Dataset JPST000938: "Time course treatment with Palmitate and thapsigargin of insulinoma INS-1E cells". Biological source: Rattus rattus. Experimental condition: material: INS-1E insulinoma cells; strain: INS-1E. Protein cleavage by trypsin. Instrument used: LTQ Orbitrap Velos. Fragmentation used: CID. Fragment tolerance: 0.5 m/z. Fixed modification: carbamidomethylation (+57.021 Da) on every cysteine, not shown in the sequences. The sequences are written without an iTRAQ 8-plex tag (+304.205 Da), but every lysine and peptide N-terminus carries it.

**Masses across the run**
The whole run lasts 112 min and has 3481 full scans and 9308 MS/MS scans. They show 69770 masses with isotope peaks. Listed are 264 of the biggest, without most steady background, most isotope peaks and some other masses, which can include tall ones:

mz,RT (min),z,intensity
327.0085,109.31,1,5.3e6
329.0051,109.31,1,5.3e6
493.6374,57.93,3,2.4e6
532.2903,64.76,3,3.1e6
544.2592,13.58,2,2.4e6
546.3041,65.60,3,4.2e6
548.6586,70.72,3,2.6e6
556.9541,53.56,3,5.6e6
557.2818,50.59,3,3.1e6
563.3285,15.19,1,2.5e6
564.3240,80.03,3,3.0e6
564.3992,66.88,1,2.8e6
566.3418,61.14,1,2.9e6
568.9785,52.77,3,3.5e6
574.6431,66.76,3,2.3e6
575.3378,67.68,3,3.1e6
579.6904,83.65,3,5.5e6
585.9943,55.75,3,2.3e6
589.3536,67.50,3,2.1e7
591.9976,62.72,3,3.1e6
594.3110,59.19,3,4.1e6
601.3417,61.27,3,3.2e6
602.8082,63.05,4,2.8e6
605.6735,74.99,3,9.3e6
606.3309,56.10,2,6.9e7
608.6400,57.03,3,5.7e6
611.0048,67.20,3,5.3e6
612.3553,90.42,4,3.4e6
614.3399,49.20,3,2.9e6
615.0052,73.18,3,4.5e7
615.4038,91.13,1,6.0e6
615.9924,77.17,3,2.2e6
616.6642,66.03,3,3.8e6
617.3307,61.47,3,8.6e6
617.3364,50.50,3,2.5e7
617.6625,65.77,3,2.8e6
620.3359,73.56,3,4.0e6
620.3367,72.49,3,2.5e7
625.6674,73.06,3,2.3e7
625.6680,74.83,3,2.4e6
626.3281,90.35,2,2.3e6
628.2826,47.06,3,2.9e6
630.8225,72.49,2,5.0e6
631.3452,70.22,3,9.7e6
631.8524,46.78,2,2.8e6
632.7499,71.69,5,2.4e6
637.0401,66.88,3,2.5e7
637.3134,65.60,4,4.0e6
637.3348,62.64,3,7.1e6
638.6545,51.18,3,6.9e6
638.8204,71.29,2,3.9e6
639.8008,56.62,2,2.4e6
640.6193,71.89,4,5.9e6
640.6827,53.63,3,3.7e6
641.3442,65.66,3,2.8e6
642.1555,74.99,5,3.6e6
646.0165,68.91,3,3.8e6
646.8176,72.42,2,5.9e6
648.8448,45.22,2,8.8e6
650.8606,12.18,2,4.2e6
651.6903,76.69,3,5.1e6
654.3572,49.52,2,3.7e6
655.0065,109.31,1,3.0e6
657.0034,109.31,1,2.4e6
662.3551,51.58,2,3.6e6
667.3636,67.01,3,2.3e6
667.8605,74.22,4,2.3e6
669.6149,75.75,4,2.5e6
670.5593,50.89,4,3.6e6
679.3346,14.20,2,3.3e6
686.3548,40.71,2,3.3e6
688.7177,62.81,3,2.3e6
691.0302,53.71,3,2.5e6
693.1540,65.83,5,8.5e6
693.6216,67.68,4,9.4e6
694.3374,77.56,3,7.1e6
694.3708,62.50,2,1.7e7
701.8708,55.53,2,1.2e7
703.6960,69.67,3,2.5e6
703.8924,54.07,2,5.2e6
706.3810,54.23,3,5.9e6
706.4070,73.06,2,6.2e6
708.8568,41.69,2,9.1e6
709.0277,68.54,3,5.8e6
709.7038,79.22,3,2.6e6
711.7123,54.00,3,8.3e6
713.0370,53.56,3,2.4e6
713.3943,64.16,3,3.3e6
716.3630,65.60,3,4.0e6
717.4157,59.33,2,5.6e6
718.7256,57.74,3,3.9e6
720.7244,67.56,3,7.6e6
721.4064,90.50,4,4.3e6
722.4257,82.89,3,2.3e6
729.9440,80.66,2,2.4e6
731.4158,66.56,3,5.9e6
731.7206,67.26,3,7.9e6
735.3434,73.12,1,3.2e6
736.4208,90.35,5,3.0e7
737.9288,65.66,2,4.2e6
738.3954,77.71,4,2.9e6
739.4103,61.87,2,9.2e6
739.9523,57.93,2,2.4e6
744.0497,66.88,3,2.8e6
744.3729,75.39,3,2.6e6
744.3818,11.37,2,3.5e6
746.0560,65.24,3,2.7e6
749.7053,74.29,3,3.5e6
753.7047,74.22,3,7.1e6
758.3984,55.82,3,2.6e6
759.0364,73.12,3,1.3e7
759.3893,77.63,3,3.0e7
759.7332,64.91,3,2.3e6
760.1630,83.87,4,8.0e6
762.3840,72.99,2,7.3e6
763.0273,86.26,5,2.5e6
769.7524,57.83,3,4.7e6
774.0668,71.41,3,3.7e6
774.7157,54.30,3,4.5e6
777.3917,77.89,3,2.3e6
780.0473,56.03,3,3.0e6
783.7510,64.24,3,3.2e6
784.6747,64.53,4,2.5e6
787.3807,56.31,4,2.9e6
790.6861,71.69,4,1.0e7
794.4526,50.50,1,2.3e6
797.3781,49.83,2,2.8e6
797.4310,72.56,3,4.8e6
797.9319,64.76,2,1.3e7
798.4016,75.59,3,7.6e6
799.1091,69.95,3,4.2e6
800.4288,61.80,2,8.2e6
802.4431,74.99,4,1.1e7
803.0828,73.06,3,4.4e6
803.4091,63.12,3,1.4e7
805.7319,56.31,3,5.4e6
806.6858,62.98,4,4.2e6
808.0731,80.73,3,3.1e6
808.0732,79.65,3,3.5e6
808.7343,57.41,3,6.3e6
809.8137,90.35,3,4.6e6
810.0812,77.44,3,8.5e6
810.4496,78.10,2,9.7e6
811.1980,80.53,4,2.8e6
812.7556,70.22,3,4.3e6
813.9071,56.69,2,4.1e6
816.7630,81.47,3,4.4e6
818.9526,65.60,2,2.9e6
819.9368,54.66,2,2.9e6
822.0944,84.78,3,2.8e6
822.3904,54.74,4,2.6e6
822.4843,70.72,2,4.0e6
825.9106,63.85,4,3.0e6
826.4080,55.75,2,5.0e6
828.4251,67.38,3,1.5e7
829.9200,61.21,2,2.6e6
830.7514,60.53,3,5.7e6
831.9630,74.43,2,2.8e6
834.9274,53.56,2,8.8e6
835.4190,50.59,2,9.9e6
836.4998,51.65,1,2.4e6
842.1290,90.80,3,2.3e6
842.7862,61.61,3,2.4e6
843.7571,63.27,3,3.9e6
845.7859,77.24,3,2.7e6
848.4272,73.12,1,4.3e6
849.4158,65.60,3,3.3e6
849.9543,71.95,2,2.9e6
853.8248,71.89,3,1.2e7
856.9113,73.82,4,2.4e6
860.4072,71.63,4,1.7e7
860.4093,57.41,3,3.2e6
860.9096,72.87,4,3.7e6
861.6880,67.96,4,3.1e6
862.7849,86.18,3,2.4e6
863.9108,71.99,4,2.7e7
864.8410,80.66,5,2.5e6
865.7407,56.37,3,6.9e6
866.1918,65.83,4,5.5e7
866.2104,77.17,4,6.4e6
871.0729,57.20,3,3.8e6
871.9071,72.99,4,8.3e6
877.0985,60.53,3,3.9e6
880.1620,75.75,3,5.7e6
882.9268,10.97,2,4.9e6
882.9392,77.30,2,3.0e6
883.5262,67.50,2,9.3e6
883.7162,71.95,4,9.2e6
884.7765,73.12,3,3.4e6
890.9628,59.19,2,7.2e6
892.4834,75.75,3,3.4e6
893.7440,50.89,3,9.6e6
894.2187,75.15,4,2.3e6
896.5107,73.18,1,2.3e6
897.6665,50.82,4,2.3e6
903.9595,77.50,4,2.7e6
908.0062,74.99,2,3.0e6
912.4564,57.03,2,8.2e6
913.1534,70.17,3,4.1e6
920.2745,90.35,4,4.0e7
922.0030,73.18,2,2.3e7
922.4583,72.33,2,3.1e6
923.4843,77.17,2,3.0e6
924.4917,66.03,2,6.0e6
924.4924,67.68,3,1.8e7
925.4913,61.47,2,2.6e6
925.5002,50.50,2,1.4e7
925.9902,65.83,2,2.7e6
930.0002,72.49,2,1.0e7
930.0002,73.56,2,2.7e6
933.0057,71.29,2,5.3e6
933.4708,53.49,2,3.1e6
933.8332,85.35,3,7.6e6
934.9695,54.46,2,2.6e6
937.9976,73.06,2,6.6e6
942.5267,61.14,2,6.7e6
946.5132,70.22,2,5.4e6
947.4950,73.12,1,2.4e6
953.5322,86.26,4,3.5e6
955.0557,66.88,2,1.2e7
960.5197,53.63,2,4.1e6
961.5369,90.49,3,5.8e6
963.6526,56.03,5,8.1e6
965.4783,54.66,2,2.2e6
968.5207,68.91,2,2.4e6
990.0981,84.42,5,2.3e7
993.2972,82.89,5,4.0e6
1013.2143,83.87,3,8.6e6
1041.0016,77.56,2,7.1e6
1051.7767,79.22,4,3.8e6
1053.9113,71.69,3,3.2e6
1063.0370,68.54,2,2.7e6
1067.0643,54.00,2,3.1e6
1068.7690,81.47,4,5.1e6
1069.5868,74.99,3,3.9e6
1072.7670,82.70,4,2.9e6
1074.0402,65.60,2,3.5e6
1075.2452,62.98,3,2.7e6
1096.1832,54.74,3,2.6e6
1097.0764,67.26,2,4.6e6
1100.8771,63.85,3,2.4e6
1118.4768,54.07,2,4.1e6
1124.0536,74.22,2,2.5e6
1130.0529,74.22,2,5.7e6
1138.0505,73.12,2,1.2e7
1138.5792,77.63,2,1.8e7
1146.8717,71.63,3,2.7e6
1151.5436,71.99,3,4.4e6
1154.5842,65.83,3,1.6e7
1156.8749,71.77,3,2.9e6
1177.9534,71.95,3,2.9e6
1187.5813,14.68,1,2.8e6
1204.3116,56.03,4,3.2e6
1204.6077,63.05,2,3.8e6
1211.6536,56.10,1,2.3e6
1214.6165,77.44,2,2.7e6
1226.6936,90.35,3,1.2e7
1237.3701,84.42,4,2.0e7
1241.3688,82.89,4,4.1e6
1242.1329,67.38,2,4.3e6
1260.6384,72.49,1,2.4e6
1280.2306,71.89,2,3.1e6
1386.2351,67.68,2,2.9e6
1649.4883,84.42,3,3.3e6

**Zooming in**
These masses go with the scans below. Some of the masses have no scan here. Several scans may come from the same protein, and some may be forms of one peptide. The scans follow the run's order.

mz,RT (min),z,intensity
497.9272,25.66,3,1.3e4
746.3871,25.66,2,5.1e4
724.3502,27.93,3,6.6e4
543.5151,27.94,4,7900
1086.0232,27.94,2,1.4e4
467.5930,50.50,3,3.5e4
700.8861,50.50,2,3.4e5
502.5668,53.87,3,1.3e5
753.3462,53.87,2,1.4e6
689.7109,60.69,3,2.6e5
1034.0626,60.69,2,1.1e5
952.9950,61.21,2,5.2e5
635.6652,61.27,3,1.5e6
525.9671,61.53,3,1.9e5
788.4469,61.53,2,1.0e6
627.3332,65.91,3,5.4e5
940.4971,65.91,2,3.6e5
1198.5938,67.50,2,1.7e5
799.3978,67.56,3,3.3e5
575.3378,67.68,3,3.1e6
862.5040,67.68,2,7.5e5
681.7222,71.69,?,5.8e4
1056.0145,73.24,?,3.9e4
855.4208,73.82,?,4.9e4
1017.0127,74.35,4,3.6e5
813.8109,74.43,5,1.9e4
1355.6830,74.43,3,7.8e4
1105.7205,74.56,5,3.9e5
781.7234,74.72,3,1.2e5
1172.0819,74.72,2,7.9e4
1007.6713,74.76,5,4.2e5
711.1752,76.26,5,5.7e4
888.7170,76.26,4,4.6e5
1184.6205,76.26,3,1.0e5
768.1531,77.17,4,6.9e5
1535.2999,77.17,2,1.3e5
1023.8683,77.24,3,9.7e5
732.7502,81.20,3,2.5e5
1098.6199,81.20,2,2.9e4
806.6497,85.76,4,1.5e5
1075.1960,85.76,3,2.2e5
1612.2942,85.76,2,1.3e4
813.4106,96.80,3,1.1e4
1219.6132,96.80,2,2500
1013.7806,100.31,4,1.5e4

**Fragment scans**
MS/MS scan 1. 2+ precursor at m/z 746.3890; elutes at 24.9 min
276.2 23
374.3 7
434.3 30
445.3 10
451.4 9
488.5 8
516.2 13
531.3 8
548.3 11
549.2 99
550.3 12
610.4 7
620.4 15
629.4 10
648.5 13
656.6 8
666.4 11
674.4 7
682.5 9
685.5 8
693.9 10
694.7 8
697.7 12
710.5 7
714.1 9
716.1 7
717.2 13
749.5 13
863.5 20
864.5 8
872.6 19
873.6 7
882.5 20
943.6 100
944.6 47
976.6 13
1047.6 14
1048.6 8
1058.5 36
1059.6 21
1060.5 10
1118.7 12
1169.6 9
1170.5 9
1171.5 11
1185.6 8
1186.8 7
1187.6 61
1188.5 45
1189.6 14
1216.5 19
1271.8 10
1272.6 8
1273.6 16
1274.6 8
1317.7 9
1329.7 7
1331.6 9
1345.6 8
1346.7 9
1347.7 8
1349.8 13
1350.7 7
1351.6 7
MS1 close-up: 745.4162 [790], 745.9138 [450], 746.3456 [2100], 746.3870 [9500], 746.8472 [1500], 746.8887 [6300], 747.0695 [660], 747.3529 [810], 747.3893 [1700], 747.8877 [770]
Fragment ions: 374.3 y3 +AQR, 445.3 y4 +A, 516.2 y5 +A, 629.4 y6 +L, 872.6 y8 +EN, 943.6 y9 +A, 1058.5 y10 +D, 434.3 b1 +E, 549.2 b2 +D, 620.4 b3 +A, 749.5 b4 +E, 863.5 b5 +N, 976.6 b6 +L, 1047.6 b7 +A, 1118.7 b8 +A, 1317.7 b10 +AQ, 531.3 b2-H2O, 1171.5 b9-H2O, 550.3 b2 isotope, 864.5 b5 isotope, 873.6 y8 isotope, 944.6 y9 isotope, 1048.6 b7 isotope, 1059.6 y10 isotope
Suggested sequence: EDAENLAAAQR - 99%

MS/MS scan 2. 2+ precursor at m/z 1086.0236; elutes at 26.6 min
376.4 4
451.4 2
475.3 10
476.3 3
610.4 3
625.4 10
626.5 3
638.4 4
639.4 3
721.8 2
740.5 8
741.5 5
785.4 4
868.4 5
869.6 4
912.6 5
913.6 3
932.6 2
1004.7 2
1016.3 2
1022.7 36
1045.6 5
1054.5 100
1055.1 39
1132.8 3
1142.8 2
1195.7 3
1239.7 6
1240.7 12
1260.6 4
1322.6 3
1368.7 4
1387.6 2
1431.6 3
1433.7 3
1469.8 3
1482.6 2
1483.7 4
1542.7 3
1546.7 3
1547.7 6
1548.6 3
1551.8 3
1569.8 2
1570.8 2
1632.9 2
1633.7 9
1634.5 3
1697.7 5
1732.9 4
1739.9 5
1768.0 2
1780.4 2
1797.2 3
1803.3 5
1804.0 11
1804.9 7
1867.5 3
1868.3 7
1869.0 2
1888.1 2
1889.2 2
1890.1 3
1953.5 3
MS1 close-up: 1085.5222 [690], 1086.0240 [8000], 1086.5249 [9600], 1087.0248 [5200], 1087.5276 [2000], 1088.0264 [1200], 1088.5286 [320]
Fragment ions: 451.4 y1 +K, 625.4 y3 +SS, 740.5 y4 +D, 912.6 y6 +GD, 1142.8 y8 +TE, 1239.7 y9 +P, 376.4 b1 +A, 475.3 b2 +V, 638.4 b3 +Y, 785.4 b4 +M[+15.9949], 932.6 b5 +M[+15.9949], 1431.6 b10, 1546.7 b11 +D, 1633.7 b12 +S, 1368.7 y10-H2O, 610.4 a3, 476.3 b2 isotope, 626.5 y3 isotope, 913.6 y6 isotope, 1634.5 b12 isotope
Suggested sequence: AVYM[+15.9949]M[+15.9949]PTEGDDSSK - 90%

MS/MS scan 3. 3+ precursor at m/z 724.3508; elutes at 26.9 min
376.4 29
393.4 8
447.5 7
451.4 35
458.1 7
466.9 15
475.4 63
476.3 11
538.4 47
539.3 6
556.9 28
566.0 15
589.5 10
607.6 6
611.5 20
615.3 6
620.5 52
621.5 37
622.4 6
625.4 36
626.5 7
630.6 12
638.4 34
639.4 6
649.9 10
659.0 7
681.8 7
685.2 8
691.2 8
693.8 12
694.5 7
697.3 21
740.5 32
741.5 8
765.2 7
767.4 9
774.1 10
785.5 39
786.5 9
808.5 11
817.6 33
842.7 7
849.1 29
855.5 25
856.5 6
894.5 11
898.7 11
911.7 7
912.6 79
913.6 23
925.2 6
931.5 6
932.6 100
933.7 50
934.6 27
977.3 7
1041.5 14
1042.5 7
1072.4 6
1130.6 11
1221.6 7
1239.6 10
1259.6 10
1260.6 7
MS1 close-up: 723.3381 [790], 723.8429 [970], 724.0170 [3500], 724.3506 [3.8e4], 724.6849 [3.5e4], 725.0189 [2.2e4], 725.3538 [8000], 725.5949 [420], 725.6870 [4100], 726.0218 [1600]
The same neutral mass as scan 2, in a different charge state and at about the same time. The peaks in common include scan 2's b3, b4, b5, y1, y3, y4, y6 and y9.
Fragment ions: 451.4 y1 +K, 538.4 y2 +S, 625.4 y3 +S, 740.5 y4 +D, 855.5 y5 +D, 912.6 y6 +G, 1041.5 y7 +E, 1239.6 y9 +PT, 620.5 y9(2+), 693.8 y10(2+) +M[+15.9949], 767.4 y11(2+) +M[+15.9949], 849.1 y12(2+) +Y, 898.7 y13(2+) +V, 376.4 b1 +A, 475.4 b2 +V, 638.4 b3 +Y, 785.5 b4 +M[+15.9949], 393.4 b4(2+), 932.6 b5 +M[+15.9949], 466.9 b5(2+), 1130.6 b7 +PT, 566.0 b7(2+), 1259.6 b8 +E, 630.6 b8(2+), 659.0 b9(2+) +G, 774.1 b11(2+) +DD, 817.6 b12(2+) +S, 894.5 y6-H2O, 611.5 y9-H2O(2+), 556.9 b7-H2O(2+), 649.9 b9-H2O(2+), 808.5 b12-H2O(2+), 447.5 a2, 476.3 b2 isotope, 539.3 y2 isotope, 626.5 y3 isotope, 639.4 b3 isotope, 741.5 y4 isotope, 786.5 b4 isotope, 856.5 y5 isotope, 913.6 y6 isotope, 933.7 b5 isotope, 1042.5 y7 isotope, 1260.6 b8 isotope
Suggested sequence: AVYM[+15.9949]M[+15.9949]PTEGDDSSK - 99%

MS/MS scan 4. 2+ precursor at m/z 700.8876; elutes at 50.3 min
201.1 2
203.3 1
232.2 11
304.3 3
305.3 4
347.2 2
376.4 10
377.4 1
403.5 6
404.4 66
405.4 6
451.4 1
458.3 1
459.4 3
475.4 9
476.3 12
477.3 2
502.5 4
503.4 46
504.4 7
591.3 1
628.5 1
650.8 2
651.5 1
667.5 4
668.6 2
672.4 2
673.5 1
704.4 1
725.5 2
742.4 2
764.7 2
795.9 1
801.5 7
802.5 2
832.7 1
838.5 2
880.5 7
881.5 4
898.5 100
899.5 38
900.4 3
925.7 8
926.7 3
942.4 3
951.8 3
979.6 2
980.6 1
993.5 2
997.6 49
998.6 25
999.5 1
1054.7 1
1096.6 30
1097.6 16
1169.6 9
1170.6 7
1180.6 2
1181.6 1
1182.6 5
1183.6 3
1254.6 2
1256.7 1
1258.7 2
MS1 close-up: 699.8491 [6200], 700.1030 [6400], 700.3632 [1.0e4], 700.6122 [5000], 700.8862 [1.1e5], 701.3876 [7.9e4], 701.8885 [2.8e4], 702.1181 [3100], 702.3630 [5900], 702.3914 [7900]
Fragment ions: 232.2 y2 +GR, 347.2 y3 +D, 476.3 y4 +E, 801.5 y7 +PLD, 898.5 y8 +P, 997.6 y9 +V, 404.4 b1 +V, 503.4 b2 +V, 925.7 b6, 1054.7 b7 +E, 1169.6 b8 +D, 459.4 y4-NH3, 880.5 y8-H2O, 979.6 y9-H2O, 376.4 a1, 475.4 a2, 405.4 b1 isotope, 477.3 y4 isotope, 504.4 b2 isotope, 802.5 y7 isotope, 899.5 y8 isotope, 926.7 b6 isotope, 998.6 y9 isotope, 1170.6 b8 isotope
Suggested sequence: VVPPLDEDGR - 99%

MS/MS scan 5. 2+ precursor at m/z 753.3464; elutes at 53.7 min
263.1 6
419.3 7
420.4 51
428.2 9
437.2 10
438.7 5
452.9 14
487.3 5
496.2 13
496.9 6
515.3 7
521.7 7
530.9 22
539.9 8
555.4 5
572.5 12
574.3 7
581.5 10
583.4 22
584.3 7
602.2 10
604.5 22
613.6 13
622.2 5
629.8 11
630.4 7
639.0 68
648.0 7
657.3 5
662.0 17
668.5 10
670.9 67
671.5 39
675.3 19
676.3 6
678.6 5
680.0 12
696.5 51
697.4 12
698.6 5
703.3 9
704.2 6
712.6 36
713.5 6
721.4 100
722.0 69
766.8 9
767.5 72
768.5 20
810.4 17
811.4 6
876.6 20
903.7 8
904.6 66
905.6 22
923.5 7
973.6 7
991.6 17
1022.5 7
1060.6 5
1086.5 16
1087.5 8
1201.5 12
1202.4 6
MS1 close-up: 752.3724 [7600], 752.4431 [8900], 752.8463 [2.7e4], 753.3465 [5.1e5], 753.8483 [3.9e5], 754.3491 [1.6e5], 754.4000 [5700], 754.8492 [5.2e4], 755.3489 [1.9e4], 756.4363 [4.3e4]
Fragment ions: 428.2 y3 +M[+15.9949]DF, 515.3 y4 +S, 602.2 y5 +S, 810.4 y7 +AH, 923.5 y8 +L, 1086.5 y9 +Y, 420.4 b1 +D, 583.4 b2 +Y, 696.5 b3 +L, 767.5 b4 +A, 904.6 b5 +H, 452.9 b5(2+), 991.6 b6 +S, 539.9 b7(2+) +S, 613.6 b8(2+) +M[+15.9949], 670.9 b9(2+) +D, 263.1 y2-H2O, 678.6 b3-H2O, 973.6 b6-H2O, 1060.6 b7-H2O, 555.4 a2, 668.5 a3, 876.6 a5, 697.4 b3 isotope, 768.5 b4 isotope, 811.4 y7 isotope, 905.6 b5 isotope, 1087.5 y9 isotope
Suggested sequence: DYLAHSSM[+15.9949]DF - 99%

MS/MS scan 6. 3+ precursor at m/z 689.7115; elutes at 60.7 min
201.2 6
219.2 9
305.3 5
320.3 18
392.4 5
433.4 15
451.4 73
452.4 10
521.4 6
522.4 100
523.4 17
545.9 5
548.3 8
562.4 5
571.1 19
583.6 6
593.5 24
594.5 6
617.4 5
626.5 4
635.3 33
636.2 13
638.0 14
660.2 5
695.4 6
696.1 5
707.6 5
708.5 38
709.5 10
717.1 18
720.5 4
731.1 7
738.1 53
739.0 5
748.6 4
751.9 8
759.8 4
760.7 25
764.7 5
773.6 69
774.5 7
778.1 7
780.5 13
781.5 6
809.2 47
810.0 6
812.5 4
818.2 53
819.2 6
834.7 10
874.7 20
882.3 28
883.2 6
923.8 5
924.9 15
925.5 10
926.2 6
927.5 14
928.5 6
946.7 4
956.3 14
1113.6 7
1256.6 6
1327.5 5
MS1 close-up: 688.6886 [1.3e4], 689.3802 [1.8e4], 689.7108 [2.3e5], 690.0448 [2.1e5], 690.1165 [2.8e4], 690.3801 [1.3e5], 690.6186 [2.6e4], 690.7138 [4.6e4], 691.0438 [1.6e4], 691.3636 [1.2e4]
Fragment ions: 451.4 y1 +K, 548.3 y2 +P, 635.3 y3 +S, 748.6 y4 +L, 946.7 y6 +PT, 522.4 y7(2+) +P, 708.5 y10(2+) +DEQ, 717.1 b10(2+), 760.7 b11(2+) +S, 809.2 b12(2+) +P, 433.4 y1-H2O, 617.4 y3-H2O, 452.4 y1 isotope, 636.2 y3 isotope
Suggested sequence: AFEDEQPPTLSPK - 99%

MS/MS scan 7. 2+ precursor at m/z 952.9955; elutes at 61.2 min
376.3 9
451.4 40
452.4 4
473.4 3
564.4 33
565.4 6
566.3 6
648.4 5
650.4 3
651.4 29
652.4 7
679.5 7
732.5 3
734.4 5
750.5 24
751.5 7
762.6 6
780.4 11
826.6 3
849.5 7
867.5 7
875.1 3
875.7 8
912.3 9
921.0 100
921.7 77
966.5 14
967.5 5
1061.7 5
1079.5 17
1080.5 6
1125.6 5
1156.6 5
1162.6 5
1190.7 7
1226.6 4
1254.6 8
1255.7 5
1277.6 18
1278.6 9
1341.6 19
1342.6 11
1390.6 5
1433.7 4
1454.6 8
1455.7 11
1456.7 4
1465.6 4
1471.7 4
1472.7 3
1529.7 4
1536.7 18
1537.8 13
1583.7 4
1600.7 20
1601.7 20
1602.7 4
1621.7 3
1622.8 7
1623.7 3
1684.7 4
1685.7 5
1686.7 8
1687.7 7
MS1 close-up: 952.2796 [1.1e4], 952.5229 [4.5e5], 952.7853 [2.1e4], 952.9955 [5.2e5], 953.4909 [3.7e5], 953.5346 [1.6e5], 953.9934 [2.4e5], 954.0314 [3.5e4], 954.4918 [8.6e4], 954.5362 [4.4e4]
Fragment ions: 451.4 y1 +K, 564.4 y2 +L, 679.5 y3 +D, 826.6 y4 +M[+15.9949], 1125.6 y7 +SVL, 1254.6 y8 +E, 1529.7 y10 +CD, 376.3 b1 +A, 651.4 b3 +CD, 780.4 b4 +E, 867.5 b5 +S, 966.5 b6 +V, 1079.5 b7 +L, 1226.6 b8 +M[+15.9949], 1341.6 b9 +D, 1454.6 b10 +L, 849.5 b5-H2O, 1061.7 b7-H2O, 452.4 y1 isotope, 565.4 y2 isotope, 652.4 b3 isotope, 967.5 b6 isotope, 1080.5 b7 isotope, 1255.7 y8 isotope, 1342.6 b9 isotope
Suggested sequence: ACDESVLM[+15.9949]DLK - 99%

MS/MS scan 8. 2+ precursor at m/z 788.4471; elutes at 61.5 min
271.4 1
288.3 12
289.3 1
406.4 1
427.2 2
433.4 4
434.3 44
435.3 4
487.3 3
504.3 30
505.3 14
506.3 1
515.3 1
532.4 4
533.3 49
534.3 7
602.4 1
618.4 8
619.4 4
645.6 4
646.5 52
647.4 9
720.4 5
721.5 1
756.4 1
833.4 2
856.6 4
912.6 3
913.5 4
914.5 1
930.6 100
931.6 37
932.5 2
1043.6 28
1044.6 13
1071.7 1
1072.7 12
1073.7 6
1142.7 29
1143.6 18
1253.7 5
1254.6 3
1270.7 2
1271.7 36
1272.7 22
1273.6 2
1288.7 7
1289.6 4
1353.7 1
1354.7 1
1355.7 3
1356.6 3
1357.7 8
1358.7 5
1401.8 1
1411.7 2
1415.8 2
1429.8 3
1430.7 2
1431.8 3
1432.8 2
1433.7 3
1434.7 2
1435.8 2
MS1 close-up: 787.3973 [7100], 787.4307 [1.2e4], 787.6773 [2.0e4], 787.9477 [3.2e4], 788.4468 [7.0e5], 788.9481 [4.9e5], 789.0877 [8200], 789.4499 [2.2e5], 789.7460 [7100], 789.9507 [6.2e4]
Fragment ions: 288.3 y2 +LR, 504.3 y4 +SE, 720.4 y6 +TD, 930.6 y8 +PI, 1043.6 y9 +I, 1142.7 y10 +V, 434.3 b1 +E, 533.3 b2 +V, 646.5 b3 +I, 856.6 b5 +PI, 1072.7 b7 +TD, 1288.7 b9 +SE, 1401.8 b10 +L, 487.3 y4-NH3, 912.6 y8-H2O, 913.5 y8-NH3, 515.3 b2-H2O, 1270.7 b9-H2O, 406.4 a1, 618.4 a3, 435.3 b1 isotope, 534.3 b2 isotope, 647.4 b3 isotope, 721.5 y6 isotope, 914.5 y8-NH3 isotope, 931.6 y8 isotope, 1044.6 y9 isotope, 1073.7 b7 isotope, 1143.6 y10 isotope, 1289.6 b9 isotope
Suggested sequence: EVIPITDSELR - 99%

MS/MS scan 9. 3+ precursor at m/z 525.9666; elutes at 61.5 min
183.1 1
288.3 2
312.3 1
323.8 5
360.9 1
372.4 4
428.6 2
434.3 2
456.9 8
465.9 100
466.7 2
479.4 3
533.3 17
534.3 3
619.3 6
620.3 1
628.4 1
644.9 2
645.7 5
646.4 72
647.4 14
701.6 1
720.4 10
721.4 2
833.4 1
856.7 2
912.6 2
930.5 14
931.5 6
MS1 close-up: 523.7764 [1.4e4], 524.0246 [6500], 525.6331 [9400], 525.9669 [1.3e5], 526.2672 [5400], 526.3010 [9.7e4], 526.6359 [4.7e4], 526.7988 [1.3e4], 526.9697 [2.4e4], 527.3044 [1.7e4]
Same neutral mass as scan 8, in a different charge state and at about the same time. Shared peaks include that scan's b1, b2, b3, y2, y6 and y8.
Fragment ions: 288.3 y2 +LR, 619.3 y5 +DSE, 720.4 y6 +T, 930.5 y8 +PI, 465.9 y8(2+), 434.3 b1 +E, 533.3 b2 +V, 646.4 b3 +I, 323.8 b3(2+), 372.4 b4(2+) +P, 479.4 b6(2+) +IT, 456.9 y8-H2O(2+), 534.3 b2 isotope, 620.3 y5 isotope, 647.4 b3 isotope, 721.4 y6 isotope, 931.5 y8 isotope
Suggested sequence: EVIPITDSELR - 99%

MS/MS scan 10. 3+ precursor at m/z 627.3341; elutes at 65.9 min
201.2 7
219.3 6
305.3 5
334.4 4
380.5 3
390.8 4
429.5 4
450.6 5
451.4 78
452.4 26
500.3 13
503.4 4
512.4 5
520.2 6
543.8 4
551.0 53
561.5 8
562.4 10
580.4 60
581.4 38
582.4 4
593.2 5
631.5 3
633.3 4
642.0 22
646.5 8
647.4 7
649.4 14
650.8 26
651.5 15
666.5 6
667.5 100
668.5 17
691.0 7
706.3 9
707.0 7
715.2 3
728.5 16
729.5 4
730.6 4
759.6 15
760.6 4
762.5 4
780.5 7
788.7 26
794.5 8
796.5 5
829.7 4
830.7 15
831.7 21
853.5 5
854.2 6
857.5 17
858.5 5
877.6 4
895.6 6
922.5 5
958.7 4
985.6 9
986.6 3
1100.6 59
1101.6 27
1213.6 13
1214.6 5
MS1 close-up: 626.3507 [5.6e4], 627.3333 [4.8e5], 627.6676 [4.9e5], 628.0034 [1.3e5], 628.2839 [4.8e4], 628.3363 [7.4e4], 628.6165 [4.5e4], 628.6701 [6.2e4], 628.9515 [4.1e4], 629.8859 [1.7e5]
Fragment ions: 451.4 y1 +K, 580.4 y2 +E, 667.5 y3 +S, 334.4 y3(2+), 780.5 y4 +L, 390.8 y4(2+), 895.6 y5 +D, 512.4 y6(2+) +Q, 715.2 y9(2+) +EFE, 728.5 b3 +FEF, 857.5 b4 +E, 985.6 b5 +Q, 1100.6 b6 +D, 551.0 b6(2+), 1213.6 b7 +L, 562.4 y2-H2O, 649.4 y3-H2O, 762.5 y4-H2O, 877.6 y5-H2O, 642.0 b8-H2O(2+) or y8-NH3(2+), 650.8 b8(2+) or y8(2+), 668.5 y3 isotope, 729.5 b3 isotope, 858.5 b4 isotope, 986.6 b5 isotope, 1101.6 b6 isotope, 1214.6 b7 isotope
Suggested sequence: FEFEQDLSEK - 99%

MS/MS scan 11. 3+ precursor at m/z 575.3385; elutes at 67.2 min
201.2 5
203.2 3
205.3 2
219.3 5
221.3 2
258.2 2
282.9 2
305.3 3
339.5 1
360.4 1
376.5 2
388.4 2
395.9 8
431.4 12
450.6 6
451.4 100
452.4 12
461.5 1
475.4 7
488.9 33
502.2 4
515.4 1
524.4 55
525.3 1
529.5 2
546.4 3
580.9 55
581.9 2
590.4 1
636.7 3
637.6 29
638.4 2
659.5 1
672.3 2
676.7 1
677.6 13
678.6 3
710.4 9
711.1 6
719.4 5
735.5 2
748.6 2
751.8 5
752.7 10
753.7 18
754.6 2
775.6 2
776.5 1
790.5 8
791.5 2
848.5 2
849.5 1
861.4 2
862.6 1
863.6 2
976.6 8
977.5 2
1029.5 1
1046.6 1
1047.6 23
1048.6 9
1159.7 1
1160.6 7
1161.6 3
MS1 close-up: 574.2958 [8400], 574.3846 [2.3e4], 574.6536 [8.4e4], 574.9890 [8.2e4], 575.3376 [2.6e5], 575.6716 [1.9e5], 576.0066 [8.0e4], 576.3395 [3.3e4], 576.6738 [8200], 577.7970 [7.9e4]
Fragment ions: 451.4 y1 +K, 677.6 y3 +LL, 748.6 y4 +A, 863.6 y5 +D, 376.5 b1 +A, 475.4 b2 +V, 590.4 b3 +D, 719.4 b4 +E, 790.5 b5 +A, 395.9 b5(2+), 861.4 b6 +A, 431.4 b6(2+), 976.6 b7 +D, 488.9 b7(2+), 1047.6 b8 +A, 524.4 b8(2+), 1160.6 b9 +L, 580.9 b9(2+), 637.6 b10(2+) +L, 546.4 y2-H2O, 452.4 y1 isotope, 678.6 y3 isotope, 791.5 b5 isotope, 862.6 b6 isotope, 977.5 b7 isotope, 1048.6 b8 isotope, 1161.6 b9 isotope
Suggested sequence: AVDEAADALLK - 99%

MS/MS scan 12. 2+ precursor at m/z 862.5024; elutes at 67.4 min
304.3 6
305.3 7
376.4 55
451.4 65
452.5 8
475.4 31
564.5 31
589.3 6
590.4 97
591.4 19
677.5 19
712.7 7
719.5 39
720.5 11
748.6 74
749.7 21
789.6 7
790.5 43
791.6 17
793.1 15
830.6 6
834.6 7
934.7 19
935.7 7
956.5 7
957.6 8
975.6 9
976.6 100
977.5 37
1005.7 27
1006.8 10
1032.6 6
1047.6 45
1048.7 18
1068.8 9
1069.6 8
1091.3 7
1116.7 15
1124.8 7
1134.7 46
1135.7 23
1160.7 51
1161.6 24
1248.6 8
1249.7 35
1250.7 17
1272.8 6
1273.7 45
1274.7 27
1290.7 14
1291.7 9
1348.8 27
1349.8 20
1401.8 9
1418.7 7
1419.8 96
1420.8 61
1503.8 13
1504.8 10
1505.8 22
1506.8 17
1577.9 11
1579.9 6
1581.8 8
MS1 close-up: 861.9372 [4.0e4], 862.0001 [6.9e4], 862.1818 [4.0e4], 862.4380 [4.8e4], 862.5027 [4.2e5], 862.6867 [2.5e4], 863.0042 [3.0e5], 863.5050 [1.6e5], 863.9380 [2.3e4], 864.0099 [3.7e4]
The same neutral mass as scan 11, at another charge and at about the same time. Shared peaks include scan 11's b4, b5, b7, b8, b9, y1, y3 and y4.
Fragment ions: 451.4 y1 +K, 564.5 y2 +L, 677.5 y3 +L, 748.6 y4 +A, 934.7 y6 +AD, 1005.7 y7 +A, 1134.7 y8 +E, 1249.7 y9 +D, 1348.8 y10 +V, 376.4 b1 +A, 475.4 b2 +V, 590.4 b3 +D, 719.5 b4 +E, 790.5 b5 +A, 976.6 b7 +AD, 1047.6 b8 +A, 1160.7 b9 +L, 1273.7 b10 +L, 1116.7 y8-H2O, 452.5 y1 isotope, 591.4 b3 isotope, 720.5 b4 isotope, 749.7 y4 isotope, 791.6 b5 isotope, 935.7 y6 isotope, 977.5 b7 isotope, 1006.8 y7 isotope, 1048.7 b8 isotope, 1135.7 y8 isotope, 1161.6 b9 isotope, 1250.7 y9 isotope, 1274.7 b10 isotope, 1349.8 y10 isotope
Suggested sequence: AVDEAADALLK - 99%

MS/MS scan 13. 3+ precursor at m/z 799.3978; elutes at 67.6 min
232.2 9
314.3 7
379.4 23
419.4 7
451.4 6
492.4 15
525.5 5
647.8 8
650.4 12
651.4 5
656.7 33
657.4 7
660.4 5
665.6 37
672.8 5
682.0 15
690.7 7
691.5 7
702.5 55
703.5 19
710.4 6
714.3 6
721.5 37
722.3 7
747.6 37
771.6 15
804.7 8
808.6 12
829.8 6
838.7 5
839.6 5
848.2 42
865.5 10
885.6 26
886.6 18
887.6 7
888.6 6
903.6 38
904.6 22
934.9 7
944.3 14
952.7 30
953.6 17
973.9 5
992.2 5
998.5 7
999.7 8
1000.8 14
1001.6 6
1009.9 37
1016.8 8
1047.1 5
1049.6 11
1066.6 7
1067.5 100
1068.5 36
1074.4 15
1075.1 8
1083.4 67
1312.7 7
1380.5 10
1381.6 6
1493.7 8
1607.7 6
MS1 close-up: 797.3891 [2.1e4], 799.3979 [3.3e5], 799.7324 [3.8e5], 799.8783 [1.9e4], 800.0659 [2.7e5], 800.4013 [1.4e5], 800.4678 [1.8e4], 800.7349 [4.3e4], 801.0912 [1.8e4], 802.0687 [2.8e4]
Fragment ions: 232.2 y2 +GR, 379.4 y3 +F, 492.4 y4 +L, 702.5 y6 +PL, 903.6 y8 +NS, 1016.8 y9 +L, 665.6 y12(2+) +PTD, 838.7 y16(2+), 419.4 b1 +N, 650.4 b3 +CA, 721.5 b4 +A, 808.6 b5 +S, 865.5 b6 +G, 952.7 b7 +S, 1067.5 b8 +D, 1493.7 b12, 747.6 b12(2+), 1607.7 b13 +N, 804.7 b13(2+), 848.2 b14(2+) +S, 1009.9 b17(2+) +PLL, 1083.4 b18(2+) +F, 771.6 y7-H2O, 885.6 y8-H2O, 999.7 y9-NH3, 656.7 y12-H2O(2+), 1049.6 b8-H2O, 682.0 b11-H2O(2+), 944.3 b16-H2O(2+), 1000.8 b17-H2O(2+), 1074.4 b18-H2O(2+), 651.4 b3 isotope, 703.5 y6 isotope, 722.3 b4 isotope, 904.6 y8 isotope, 953.6 b7 isotope, 1068.5 b8 isotope
Suggested sequence: NCAASGSDPTDLNSPLLFGR - 99%

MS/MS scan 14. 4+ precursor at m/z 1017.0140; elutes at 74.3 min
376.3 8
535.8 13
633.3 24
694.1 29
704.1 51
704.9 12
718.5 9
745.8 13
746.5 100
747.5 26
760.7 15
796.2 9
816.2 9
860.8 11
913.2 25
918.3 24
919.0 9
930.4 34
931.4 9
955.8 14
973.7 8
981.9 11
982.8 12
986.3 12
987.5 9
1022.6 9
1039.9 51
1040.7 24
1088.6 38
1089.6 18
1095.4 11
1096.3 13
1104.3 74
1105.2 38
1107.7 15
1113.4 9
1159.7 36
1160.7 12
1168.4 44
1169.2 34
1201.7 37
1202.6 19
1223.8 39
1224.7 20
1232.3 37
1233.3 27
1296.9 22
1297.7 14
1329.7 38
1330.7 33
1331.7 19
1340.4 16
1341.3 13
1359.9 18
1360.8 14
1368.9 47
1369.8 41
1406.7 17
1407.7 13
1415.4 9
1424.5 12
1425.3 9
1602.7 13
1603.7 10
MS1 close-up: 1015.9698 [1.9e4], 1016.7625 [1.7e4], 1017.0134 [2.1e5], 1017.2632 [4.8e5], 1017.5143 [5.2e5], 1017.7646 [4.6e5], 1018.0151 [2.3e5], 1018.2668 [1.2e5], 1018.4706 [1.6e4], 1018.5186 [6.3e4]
Fragment ions: 1022.6 y8, 1406.7 y12, 704.1 y12(2+), 760.7 y13(2+) +L, 796.2 y14(2+) +A, 981.9 y17(2+) +QDE, 1039.9 y18(2+) +D, 1104.3 y19(2+) +E, 1168.4 y20(2+) +Q, 1232.3 y21(2+) +Q, 1296.9 y22(2+) +E, 1340.4 y23(2+) +S, 1368.9 y24(2+) +G, 376.3 b1 +A, 633.3 b3 +EQ, 746.5 b4 +L, 930.4 b6 +PS, 1088.6 b8 +SA, 1201.7 b9 +L, 1329.7 b10 +Q, 931.4 b6 isotope, 1089.6 b8 isotope, 1202.6 b9 isotope, 1330.7 b10 isotope, 1407.7 y12 isotope
Suggested sequence: AEQLPSSALQGSEQQEDQDEALPSSIQELHQLVR - 99%

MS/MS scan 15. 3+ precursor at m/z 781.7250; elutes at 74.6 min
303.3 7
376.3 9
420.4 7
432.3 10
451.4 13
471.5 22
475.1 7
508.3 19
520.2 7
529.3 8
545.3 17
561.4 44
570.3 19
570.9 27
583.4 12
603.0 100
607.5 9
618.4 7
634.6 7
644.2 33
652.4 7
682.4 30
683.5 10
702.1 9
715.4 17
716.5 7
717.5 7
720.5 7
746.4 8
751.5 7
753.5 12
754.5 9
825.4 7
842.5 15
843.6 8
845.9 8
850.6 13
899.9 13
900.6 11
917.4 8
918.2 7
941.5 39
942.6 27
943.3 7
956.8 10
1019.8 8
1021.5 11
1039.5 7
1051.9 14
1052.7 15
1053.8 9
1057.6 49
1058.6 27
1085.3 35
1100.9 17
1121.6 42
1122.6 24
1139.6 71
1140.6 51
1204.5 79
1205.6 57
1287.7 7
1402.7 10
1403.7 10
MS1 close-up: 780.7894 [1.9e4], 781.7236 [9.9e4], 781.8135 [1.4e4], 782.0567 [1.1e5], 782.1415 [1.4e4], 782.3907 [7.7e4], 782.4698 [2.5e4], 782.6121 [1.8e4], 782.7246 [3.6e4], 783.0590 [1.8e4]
Fragment ions: 303.3 y3 +GAR, 432.3 y4 +E, 545.3 y5 +L, 715.4 y7 +AV, 941.5 y9 +PE, 471.5 y9(2+), 1139.6 y11 +PT, 570.3 y11(2+), 644.2 y12(2+) +F, 751.5 y14(2+) +SQ, 420.4 b1 +D, 583.4 b2 +Y, 682.4 b3 +V, 842.5 b4 +C, 1057.6 b6 +SQ, 529.3 b6(2+), 1204.5 b7 +F, 603.0 b7(2+), 1402.7 b9 +PT, 702.1 b9(2+), 850.6 b12(2+) +PEA, 899.9 b13(2+) +V, 956.8 b14(2+) +L, 1085.3 b17(2+) +EGA, 561.4 y11-H2O(2+), 825.4 b4-NH3, 1039.5 b6-H2O, 683.5 b3 isotope, 716.5 y7 isotope, 843.6 b4 isotope, 942.6 y9 isotope, 1058.6 b6 isotope, 1140.6 y11 isotope, 1205.6 b7 isotope, 1403.7 b9 isotope
Suggested sequence: DYVCSQFPTPEAVLEGAR - 99%

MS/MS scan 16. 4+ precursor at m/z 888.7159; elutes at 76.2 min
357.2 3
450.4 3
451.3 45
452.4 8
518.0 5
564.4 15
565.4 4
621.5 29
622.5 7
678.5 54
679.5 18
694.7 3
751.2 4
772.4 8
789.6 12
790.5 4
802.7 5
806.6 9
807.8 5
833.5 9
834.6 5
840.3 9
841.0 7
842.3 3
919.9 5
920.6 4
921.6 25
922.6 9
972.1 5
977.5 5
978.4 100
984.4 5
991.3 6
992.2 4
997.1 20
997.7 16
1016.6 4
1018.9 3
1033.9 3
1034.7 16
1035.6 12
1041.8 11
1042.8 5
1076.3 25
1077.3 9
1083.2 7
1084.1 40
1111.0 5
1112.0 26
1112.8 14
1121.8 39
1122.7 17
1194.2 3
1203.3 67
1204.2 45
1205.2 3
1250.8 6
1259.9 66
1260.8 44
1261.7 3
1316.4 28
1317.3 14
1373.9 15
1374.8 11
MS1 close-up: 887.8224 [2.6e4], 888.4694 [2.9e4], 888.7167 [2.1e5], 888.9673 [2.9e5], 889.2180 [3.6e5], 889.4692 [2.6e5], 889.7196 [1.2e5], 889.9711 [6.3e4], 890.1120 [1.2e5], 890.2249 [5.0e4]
Fragment ions: 451.3 y1 +K, 564.4 y2 +L, 621.5 y3 +G, 678.5 y4 +G, 806.6 y5 +Q, 921.6 y6 +D, 1034.7 y7 +L, 518.0 y7(2+), 1083.2 y16(2+), 833.5 b5, 1041.8 b16(2+), 1121.8 b17(2+) +C, 1203.3 b18(2+) +Y, 1259.9 b19(2+) +I, 1316.4 b20(2+) +L, 1373.9 b21(2+) +D, 789.6 y5-NH3, 1016.6 y7-H2O, 1194.2 b18-H2O(2+), 1250.8 b19-H2O(2+), 452.4 y1 isotope, 565.4 y2 isotope, 622.5 y3 isotope, 679.5 y4 isotope, 790.5 y5-NH3 isotope, 834.6 b5 isotope, 922.6 y6 isotope, 1035.6 y7 isotope
Suggested sequence: EVATQPLTQDLLSHEDCYILDQGGLK - 99%

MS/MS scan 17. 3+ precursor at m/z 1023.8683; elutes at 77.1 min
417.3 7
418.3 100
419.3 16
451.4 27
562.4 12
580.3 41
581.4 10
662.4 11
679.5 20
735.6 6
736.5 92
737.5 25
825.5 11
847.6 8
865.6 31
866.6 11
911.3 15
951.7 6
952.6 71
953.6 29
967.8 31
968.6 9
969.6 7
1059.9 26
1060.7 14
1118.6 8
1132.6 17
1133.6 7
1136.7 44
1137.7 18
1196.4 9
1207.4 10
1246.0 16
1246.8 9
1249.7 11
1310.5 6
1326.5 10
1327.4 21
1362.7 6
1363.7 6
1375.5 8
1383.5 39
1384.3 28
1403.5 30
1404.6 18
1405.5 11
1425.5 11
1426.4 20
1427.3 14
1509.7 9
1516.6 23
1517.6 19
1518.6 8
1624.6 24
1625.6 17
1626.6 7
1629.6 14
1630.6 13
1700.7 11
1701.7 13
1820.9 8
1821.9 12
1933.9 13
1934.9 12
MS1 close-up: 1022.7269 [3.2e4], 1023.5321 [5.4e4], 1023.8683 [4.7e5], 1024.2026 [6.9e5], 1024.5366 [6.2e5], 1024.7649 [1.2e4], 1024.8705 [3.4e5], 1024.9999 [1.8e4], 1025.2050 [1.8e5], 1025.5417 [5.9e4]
Fragment ions: 451.4 y1 +K, 580.3 y2 +E, 679.5 y3 +V, 736.5 y4 +G, 865.6 y5 +E, 952.6 y6 +S, 1136.7 y8 +IA, 1249.7 y9 +I, 1326.5 y21(2+), 418.3 b1 +I, 662.4 b3 +PF, 825.5 b4 +Y, 1132.6 b7 +GSY, 1362.7 b9 +TE, 1509.7 b10 +M[+15.9949], 1820.9 b13 +DPV, 911.3 b13(2+), 1933.9 b14 +I, 967.8 b14(2+), 1059.9 b16(2+) +IA, 1196.4 b19(2+) +SEG, 1246.0 b20(2+) +V, 1310.5 b21(2+) +E, 562.4 y2-H2O, 847.6 y5-H2O, 1118.6 y8-H2O, 951.7 b6-H2O, 419.3 b1 isotope, 581.4 y2 isotope, 737.5 y4 isotope, 866.6 y5 isotope, 953.6 y6 isotope, 1133.6 b7 isotope, 1137.7 y8 isotope, 1363.7 b9 isotope, 1934.9 b14 isotope
Suggested sequence: IPFYGSYTEM[+15.9949]DPVIIASEGVEK - 99%

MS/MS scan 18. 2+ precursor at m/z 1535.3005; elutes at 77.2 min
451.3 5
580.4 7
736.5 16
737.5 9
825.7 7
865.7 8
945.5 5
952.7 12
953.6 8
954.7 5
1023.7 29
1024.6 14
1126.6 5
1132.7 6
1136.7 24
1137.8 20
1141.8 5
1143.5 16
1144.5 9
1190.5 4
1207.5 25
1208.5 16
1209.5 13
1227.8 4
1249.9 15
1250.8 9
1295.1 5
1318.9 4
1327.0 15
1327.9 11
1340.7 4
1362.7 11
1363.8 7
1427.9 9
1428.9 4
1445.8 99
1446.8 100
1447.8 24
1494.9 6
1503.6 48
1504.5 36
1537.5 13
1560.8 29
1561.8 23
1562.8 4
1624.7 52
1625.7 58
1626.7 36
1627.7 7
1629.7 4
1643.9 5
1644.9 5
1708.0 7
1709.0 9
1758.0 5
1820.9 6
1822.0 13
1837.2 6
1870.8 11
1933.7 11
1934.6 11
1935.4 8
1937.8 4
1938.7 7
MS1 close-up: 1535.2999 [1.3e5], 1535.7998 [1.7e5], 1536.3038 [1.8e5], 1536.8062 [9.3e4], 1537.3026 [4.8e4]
Same neutral mass as scan 17, at another charge and at about the same time. Shared peaks include scan 17's y1, y2, y4, y5, y6, y8, y9 and y21(2+).
Fragment ions: 451.3 y1 +K, 580.4 y2 +E, 736.5 y4 +GV, 865.7 y5 +E, 952.7 y6 +S, 1023.7 y7 +A, 1136.7 y8 +I, 1249.9 y9 +I, 1445.8 y11 +PV, 1560.8 y12 +D, 1708.0 y13 +M[+15.9949], 1837.2 y14 +E, 1327.0 y21(2+), 825.7 b4, 1132.7 b7 +GSY, 1362.7 b9 +TE, 1624.7 b11 +M[+15.9949]D, 1820.9 b13 +PV, 1427.9 y11-H2O, 737.5 y4 isotope, 953.6 y6 isotope, 1024.6 y7 isotope, 1137.8 y8 isotope, 1250.8 y9 isotope, 1363.8 b9 isotope, 1446.8 y11 isotope, 1561.8 y12 isotope, 1625.7 b11 isotope, 1709.0 y13 isotope
Suggested sequence: IPFYGSYTEM[+15.9949]DPVIIASEGVEK - 99%

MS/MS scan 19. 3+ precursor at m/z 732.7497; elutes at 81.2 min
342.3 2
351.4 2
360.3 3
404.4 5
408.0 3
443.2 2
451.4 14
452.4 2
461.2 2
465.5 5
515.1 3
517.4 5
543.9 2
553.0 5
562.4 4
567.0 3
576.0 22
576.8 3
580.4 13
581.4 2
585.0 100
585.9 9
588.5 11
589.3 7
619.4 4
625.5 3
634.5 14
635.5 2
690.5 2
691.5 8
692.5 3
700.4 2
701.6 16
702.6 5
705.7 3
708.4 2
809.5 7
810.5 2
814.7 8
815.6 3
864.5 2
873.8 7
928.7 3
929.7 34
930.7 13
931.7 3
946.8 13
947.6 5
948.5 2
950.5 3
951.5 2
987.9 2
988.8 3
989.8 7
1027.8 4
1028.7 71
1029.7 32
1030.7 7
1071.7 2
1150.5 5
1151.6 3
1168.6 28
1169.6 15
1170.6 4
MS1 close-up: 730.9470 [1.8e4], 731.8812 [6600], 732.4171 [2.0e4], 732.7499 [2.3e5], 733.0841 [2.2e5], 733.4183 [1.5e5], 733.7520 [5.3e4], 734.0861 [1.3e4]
Fragment ions: 451.4 y1 +K, 580.4 y2 +E, 708.4 y3 +Q, 809.5 y4 +T, 1071.7 y6 +DM[+15.9949], 1168.6 y7 +P, 585.0 y7(2+), 634.5 y8(2+) +V, 404.4 b1 +V, 517.4 b2 +L, 588.5 b3 +A, 701.6 b4 +L, 814.7 b5 +L, 929.7 b6 +D, 1028.7 b7 +V, 515.1 b7(2+), 562.4 y2-H2O, 690.5 y3-H2O, 576.0 y7-H2O(2+), 452.4 y1 isotope, 581.4 y2 isotope, 702.6 b4 isotope, 810.5 y4 isotope, 815.6 b5 isotope, 930.7 b6 isotope, 1029.7 b7 isotope, 1169.6 y7 isotope
Suggested sequence: VLALLDVPDM[+15.9949]TQEK - 99%

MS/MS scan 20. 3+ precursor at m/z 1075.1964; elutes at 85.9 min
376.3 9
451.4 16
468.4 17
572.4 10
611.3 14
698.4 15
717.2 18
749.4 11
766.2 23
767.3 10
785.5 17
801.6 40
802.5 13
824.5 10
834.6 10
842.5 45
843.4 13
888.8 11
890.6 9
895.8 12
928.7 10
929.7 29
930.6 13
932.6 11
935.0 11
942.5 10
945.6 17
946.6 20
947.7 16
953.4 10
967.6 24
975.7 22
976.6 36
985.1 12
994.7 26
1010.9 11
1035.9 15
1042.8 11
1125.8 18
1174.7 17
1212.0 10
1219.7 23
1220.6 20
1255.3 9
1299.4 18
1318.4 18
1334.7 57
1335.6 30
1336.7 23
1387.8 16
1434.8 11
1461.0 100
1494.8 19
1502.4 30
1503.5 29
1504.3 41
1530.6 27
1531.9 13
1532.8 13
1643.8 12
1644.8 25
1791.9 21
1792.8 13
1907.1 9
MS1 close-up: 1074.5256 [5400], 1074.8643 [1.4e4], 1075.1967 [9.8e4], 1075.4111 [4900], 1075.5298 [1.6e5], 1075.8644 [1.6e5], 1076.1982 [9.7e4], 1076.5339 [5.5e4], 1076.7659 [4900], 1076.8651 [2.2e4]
Fragment ions: 451.4 y1 +K, 611.3 y2 +C, 698.4 y3 +S, 785.5 y4 +S, 842.5 y5 +G, 929.7 y6 +S, 945.6 y14(2+), 1212.0 y19(2+), 468.4 b1 +Y, 801.6 b4 +GLY, 975.7 b6 +SS, 1219.7 b8 +PF, 1334.7 b9 +D, 1530.6 b11 +PV, 766.2 b11(2+), 1643.8 b12 +L, 824.5 y5-H2O, 802.5 b4 isotope, 843.4 y5 isotope, 930.6 y6 isotope, 1220.6 b8 isotope, 1335.6 b9 isotope
Suggested sequence: YGLYSSPFDPVLFDLEM[+15.9949]SGSSCK - 99%

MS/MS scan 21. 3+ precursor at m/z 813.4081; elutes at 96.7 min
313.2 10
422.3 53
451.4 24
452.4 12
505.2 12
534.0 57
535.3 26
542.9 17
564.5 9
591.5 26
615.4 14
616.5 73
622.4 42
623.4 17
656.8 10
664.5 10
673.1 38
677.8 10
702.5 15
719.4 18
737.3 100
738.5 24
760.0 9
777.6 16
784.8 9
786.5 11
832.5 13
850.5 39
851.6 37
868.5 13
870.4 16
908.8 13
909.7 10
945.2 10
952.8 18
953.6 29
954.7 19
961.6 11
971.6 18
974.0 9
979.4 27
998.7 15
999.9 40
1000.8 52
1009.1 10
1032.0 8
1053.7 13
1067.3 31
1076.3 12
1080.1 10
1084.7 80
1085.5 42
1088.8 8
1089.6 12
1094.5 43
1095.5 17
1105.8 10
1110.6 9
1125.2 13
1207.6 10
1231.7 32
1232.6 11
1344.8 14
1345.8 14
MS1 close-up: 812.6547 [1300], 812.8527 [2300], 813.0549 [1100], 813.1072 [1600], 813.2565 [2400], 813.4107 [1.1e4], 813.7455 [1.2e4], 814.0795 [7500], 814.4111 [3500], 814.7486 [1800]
Fragment ions: 422.3 y3 +CSR, 535.3 y4 +I, 622.4 y5 +S, 737.3 y6 +D, 850.5 y7 +I, 979.4 y8 +E, 1094.5 y9 +D, 1207.6 y10 +I, 677.8 y11(2+) +F, 784.8 y13(2+) +TI, 615.4 b2 +FY, 702.5 b3 +S, 870.4 b5 +PA, 971.6 b6 +T, 1084.7 b7 +I, 1231.7 b8 +F, 616.5 b8(2+), 1344.8 b9 +I, 673.1 b9(2+), 952.8 b14(2+), 1009.1 b15(2+) +I, 953.6 b6-H2O, 1080.1 b16-H2O(2+), 623.4 y5 isotope, 954.7 b6-H2O isotope, 1085.5 b7 isotope, 1095.5 y9 isotope, 1232.6 b8 isotope, 1345.8 b9 isotope
Suggested sequence: FYSPATIFIDEIDSICSR - 99%

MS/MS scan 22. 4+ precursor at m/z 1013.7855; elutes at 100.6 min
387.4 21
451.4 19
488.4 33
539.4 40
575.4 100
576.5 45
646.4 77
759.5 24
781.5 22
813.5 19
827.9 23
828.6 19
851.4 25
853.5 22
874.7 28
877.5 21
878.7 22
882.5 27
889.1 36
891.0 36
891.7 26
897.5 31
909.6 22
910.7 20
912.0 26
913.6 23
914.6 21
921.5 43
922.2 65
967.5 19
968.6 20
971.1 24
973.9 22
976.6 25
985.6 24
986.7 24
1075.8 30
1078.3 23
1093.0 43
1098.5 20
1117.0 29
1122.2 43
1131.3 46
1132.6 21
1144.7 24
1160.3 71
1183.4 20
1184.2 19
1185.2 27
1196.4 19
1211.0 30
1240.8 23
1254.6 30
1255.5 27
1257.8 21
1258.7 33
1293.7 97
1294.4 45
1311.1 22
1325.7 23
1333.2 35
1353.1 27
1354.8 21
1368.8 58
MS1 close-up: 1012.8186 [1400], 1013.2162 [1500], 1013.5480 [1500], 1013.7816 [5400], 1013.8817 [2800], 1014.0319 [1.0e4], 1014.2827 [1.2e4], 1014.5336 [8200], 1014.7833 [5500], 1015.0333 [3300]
Fragment ions: no ion series assigned
Suggested sequence: no reliable match

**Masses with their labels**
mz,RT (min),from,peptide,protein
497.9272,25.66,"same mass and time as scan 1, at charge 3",EDAENLAAAQR,Arfgef1
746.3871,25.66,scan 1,EDAENLAAAQR,Arfgef1
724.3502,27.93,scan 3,AVYM[+15.9949]M[+15.9949]PTEGDDSSK,Usp7
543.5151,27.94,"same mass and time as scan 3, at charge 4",AVYM[+15.9949]M[+15.9949]PTEGDDSSK,Usp7
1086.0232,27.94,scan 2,AVYM[+15.9949]M[+15.9949]PTEGDDSSK,Usp7
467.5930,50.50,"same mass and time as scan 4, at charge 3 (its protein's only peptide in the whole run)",VVPPLDEDGR,Cdk2 (rests on one peptide)
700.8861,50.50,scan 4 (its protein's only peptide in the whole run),VVPPLDEDGR,Cdk2 (rests on one peptide)
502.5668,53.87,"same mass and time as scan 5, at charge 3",DYLAHSSM[+15.9949]DF,Ddx41
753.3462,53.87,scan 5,DYLAHSSM[+15.9949]DF,Ddx41
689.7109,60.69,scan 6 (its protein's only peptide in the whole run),AFEDEQPPTLSPK,Kcnma1 (rests on one peptide)
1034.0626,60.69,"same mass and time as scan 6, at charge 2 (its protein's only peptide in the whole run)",AFEDEQPPTLSPK,Kcnma1 (rests on one peptide)
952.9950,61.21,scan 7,ACDESVLM[+15.9949]DLK,Ddx41
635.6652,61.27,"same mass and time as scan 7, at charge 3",ACDESVLM[+15.9949]DLK,Ddx41
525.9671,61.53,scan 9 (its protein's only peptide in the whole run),EVIPITDSELR,Ppp4r3b (rests on one peptide)
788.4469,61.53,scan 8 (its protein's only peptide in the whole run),EVIPITDSELR,Ppp4r3b (rests on one peptide)
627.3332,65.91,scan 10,FEFEQDLSEK,Immt
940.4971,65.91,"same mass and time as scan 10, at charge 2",FEFEQDLSEK,Immt
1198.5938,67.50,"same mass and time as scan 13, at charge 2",NCAASGSDPTDLNSPLLFGR,Birc6
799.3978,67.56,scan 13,NCAASGSDPTDLNSPLLFGR,Birc6
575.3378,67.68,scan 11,AVDEAADALLK,Immt
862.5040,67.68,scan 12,AVDEAADALLK,Immt
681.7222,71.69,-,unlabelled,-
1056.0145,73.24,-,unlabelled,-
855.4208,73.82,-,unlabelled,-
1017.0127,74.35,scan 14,AEQLPSSALQGSEQQEDQDEALPSSIQELHQLVR,Rabep2
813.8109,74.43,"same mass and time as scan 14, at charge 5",AEQLPSSALQGSEQQEDQDEALPSSIQELHQLVR,Rabep2
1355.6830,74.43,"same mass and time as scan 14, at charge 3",AEQLPSSALQGSEQQEDQDEALPSSIQELHQLVR,Rabep2
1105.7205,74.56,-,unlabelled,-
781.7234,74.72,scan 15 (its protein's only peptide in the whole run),DYVCSQFPTPEAVLEGAR,Supt6h (rests on one peptide)
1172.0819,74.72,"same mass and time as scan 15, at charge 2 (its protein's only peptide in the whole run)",DYVCSQFPTPEAVLEGAR,Supt6h (rests on one peptide)
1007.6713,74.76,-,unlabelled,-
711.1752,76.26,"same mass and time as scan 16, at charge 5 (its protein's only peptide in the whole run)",EVATQPLTQDLLSHEDCYILDQGGLK,Vil1 (rests on one peptide)
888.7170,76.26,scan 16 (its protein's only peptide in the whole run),EVATQPLTQDLLSHEDCYILDQGGLK,Vil1 (rests on one peptide)
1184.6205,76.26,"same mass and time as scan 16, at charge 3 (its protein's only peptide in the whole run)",EVATQPLTQDLLSHEDCYILDQGGLK,Vil1 (rests on one peptide)
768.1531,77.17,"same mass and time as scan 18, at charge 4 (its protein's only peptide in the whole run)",IPFYGSYTEM[+15.9949]DPVIIASEGVEK,Srp54 (rests on one peptide)
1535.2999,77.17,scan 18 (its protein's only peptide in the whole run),IPFYGSYTEM[+15.9949]DPVIIASEGVEK,Srp54 (rests on one peptide)
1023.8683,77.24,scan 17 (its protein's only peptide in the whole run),IPFYGSYTEM[+15.9949]DPVIIASEGVEK,Srp54 (rests on one peptide)
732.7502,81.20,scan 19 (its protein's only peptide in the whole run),VLALLDVPDM[+15.9949]TQEK,Bpnt2 (rests on one peptide)
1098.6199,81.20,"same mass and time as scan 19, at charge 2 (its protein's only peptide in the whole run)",VLALLDVPDM[+15.9949]TQEK,Bpnt2 (rests on one peptide)
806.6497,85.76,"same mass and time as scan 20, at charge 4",YGLYSSPFDPVLFDLEM[+15.9949]SGSSCK,Birc6
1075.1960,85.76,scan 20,YGLYSSPFDPVLFDLEM[+15.9949]SGSSCK,Birc6
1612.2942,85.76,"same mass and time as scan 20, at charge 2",YGLYSSPFDPVLFDLEM[+15.9949]SGSSCK,Birc6
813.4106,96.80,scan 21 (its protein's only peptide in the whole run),FYSPATIFIDEIDSICSR,Katna1 (rests on one peptide)
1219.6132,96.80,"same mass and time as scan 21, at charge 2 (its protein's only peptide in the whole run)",FYSPATIFIDEIDSICSR,Katna1 (rests on one peptide)
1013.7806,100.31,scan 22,unlabelled,-

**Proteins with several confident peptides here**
- Scans 5 and 7: 2 peptides of Probable ATP-dependent RNA helicase DDX41 (Ddx41, A6KAR2, Rattus norvegicus). These scans cover residues 539-549 and 613-622 of its 622 residues.
- Scans 10, 11 and 12: 2 peptides of MICOS complex subunit Mic60 (Immt, Q3KR86, Rattus norvegicus). These scans cover residues 239-249 and 459-468 of its 609 residues.
- Scans 13 and 20: 2 peptides of Dual E2 ubiquitin-conjugating enzyme/E3 ubiquitin-protein ligase BIRC6 (Birc6, A0A0G2JZ53, Rattus norvegicus). These scans cover residues 1570-1592 and 3493-3512 of its 4949 residues.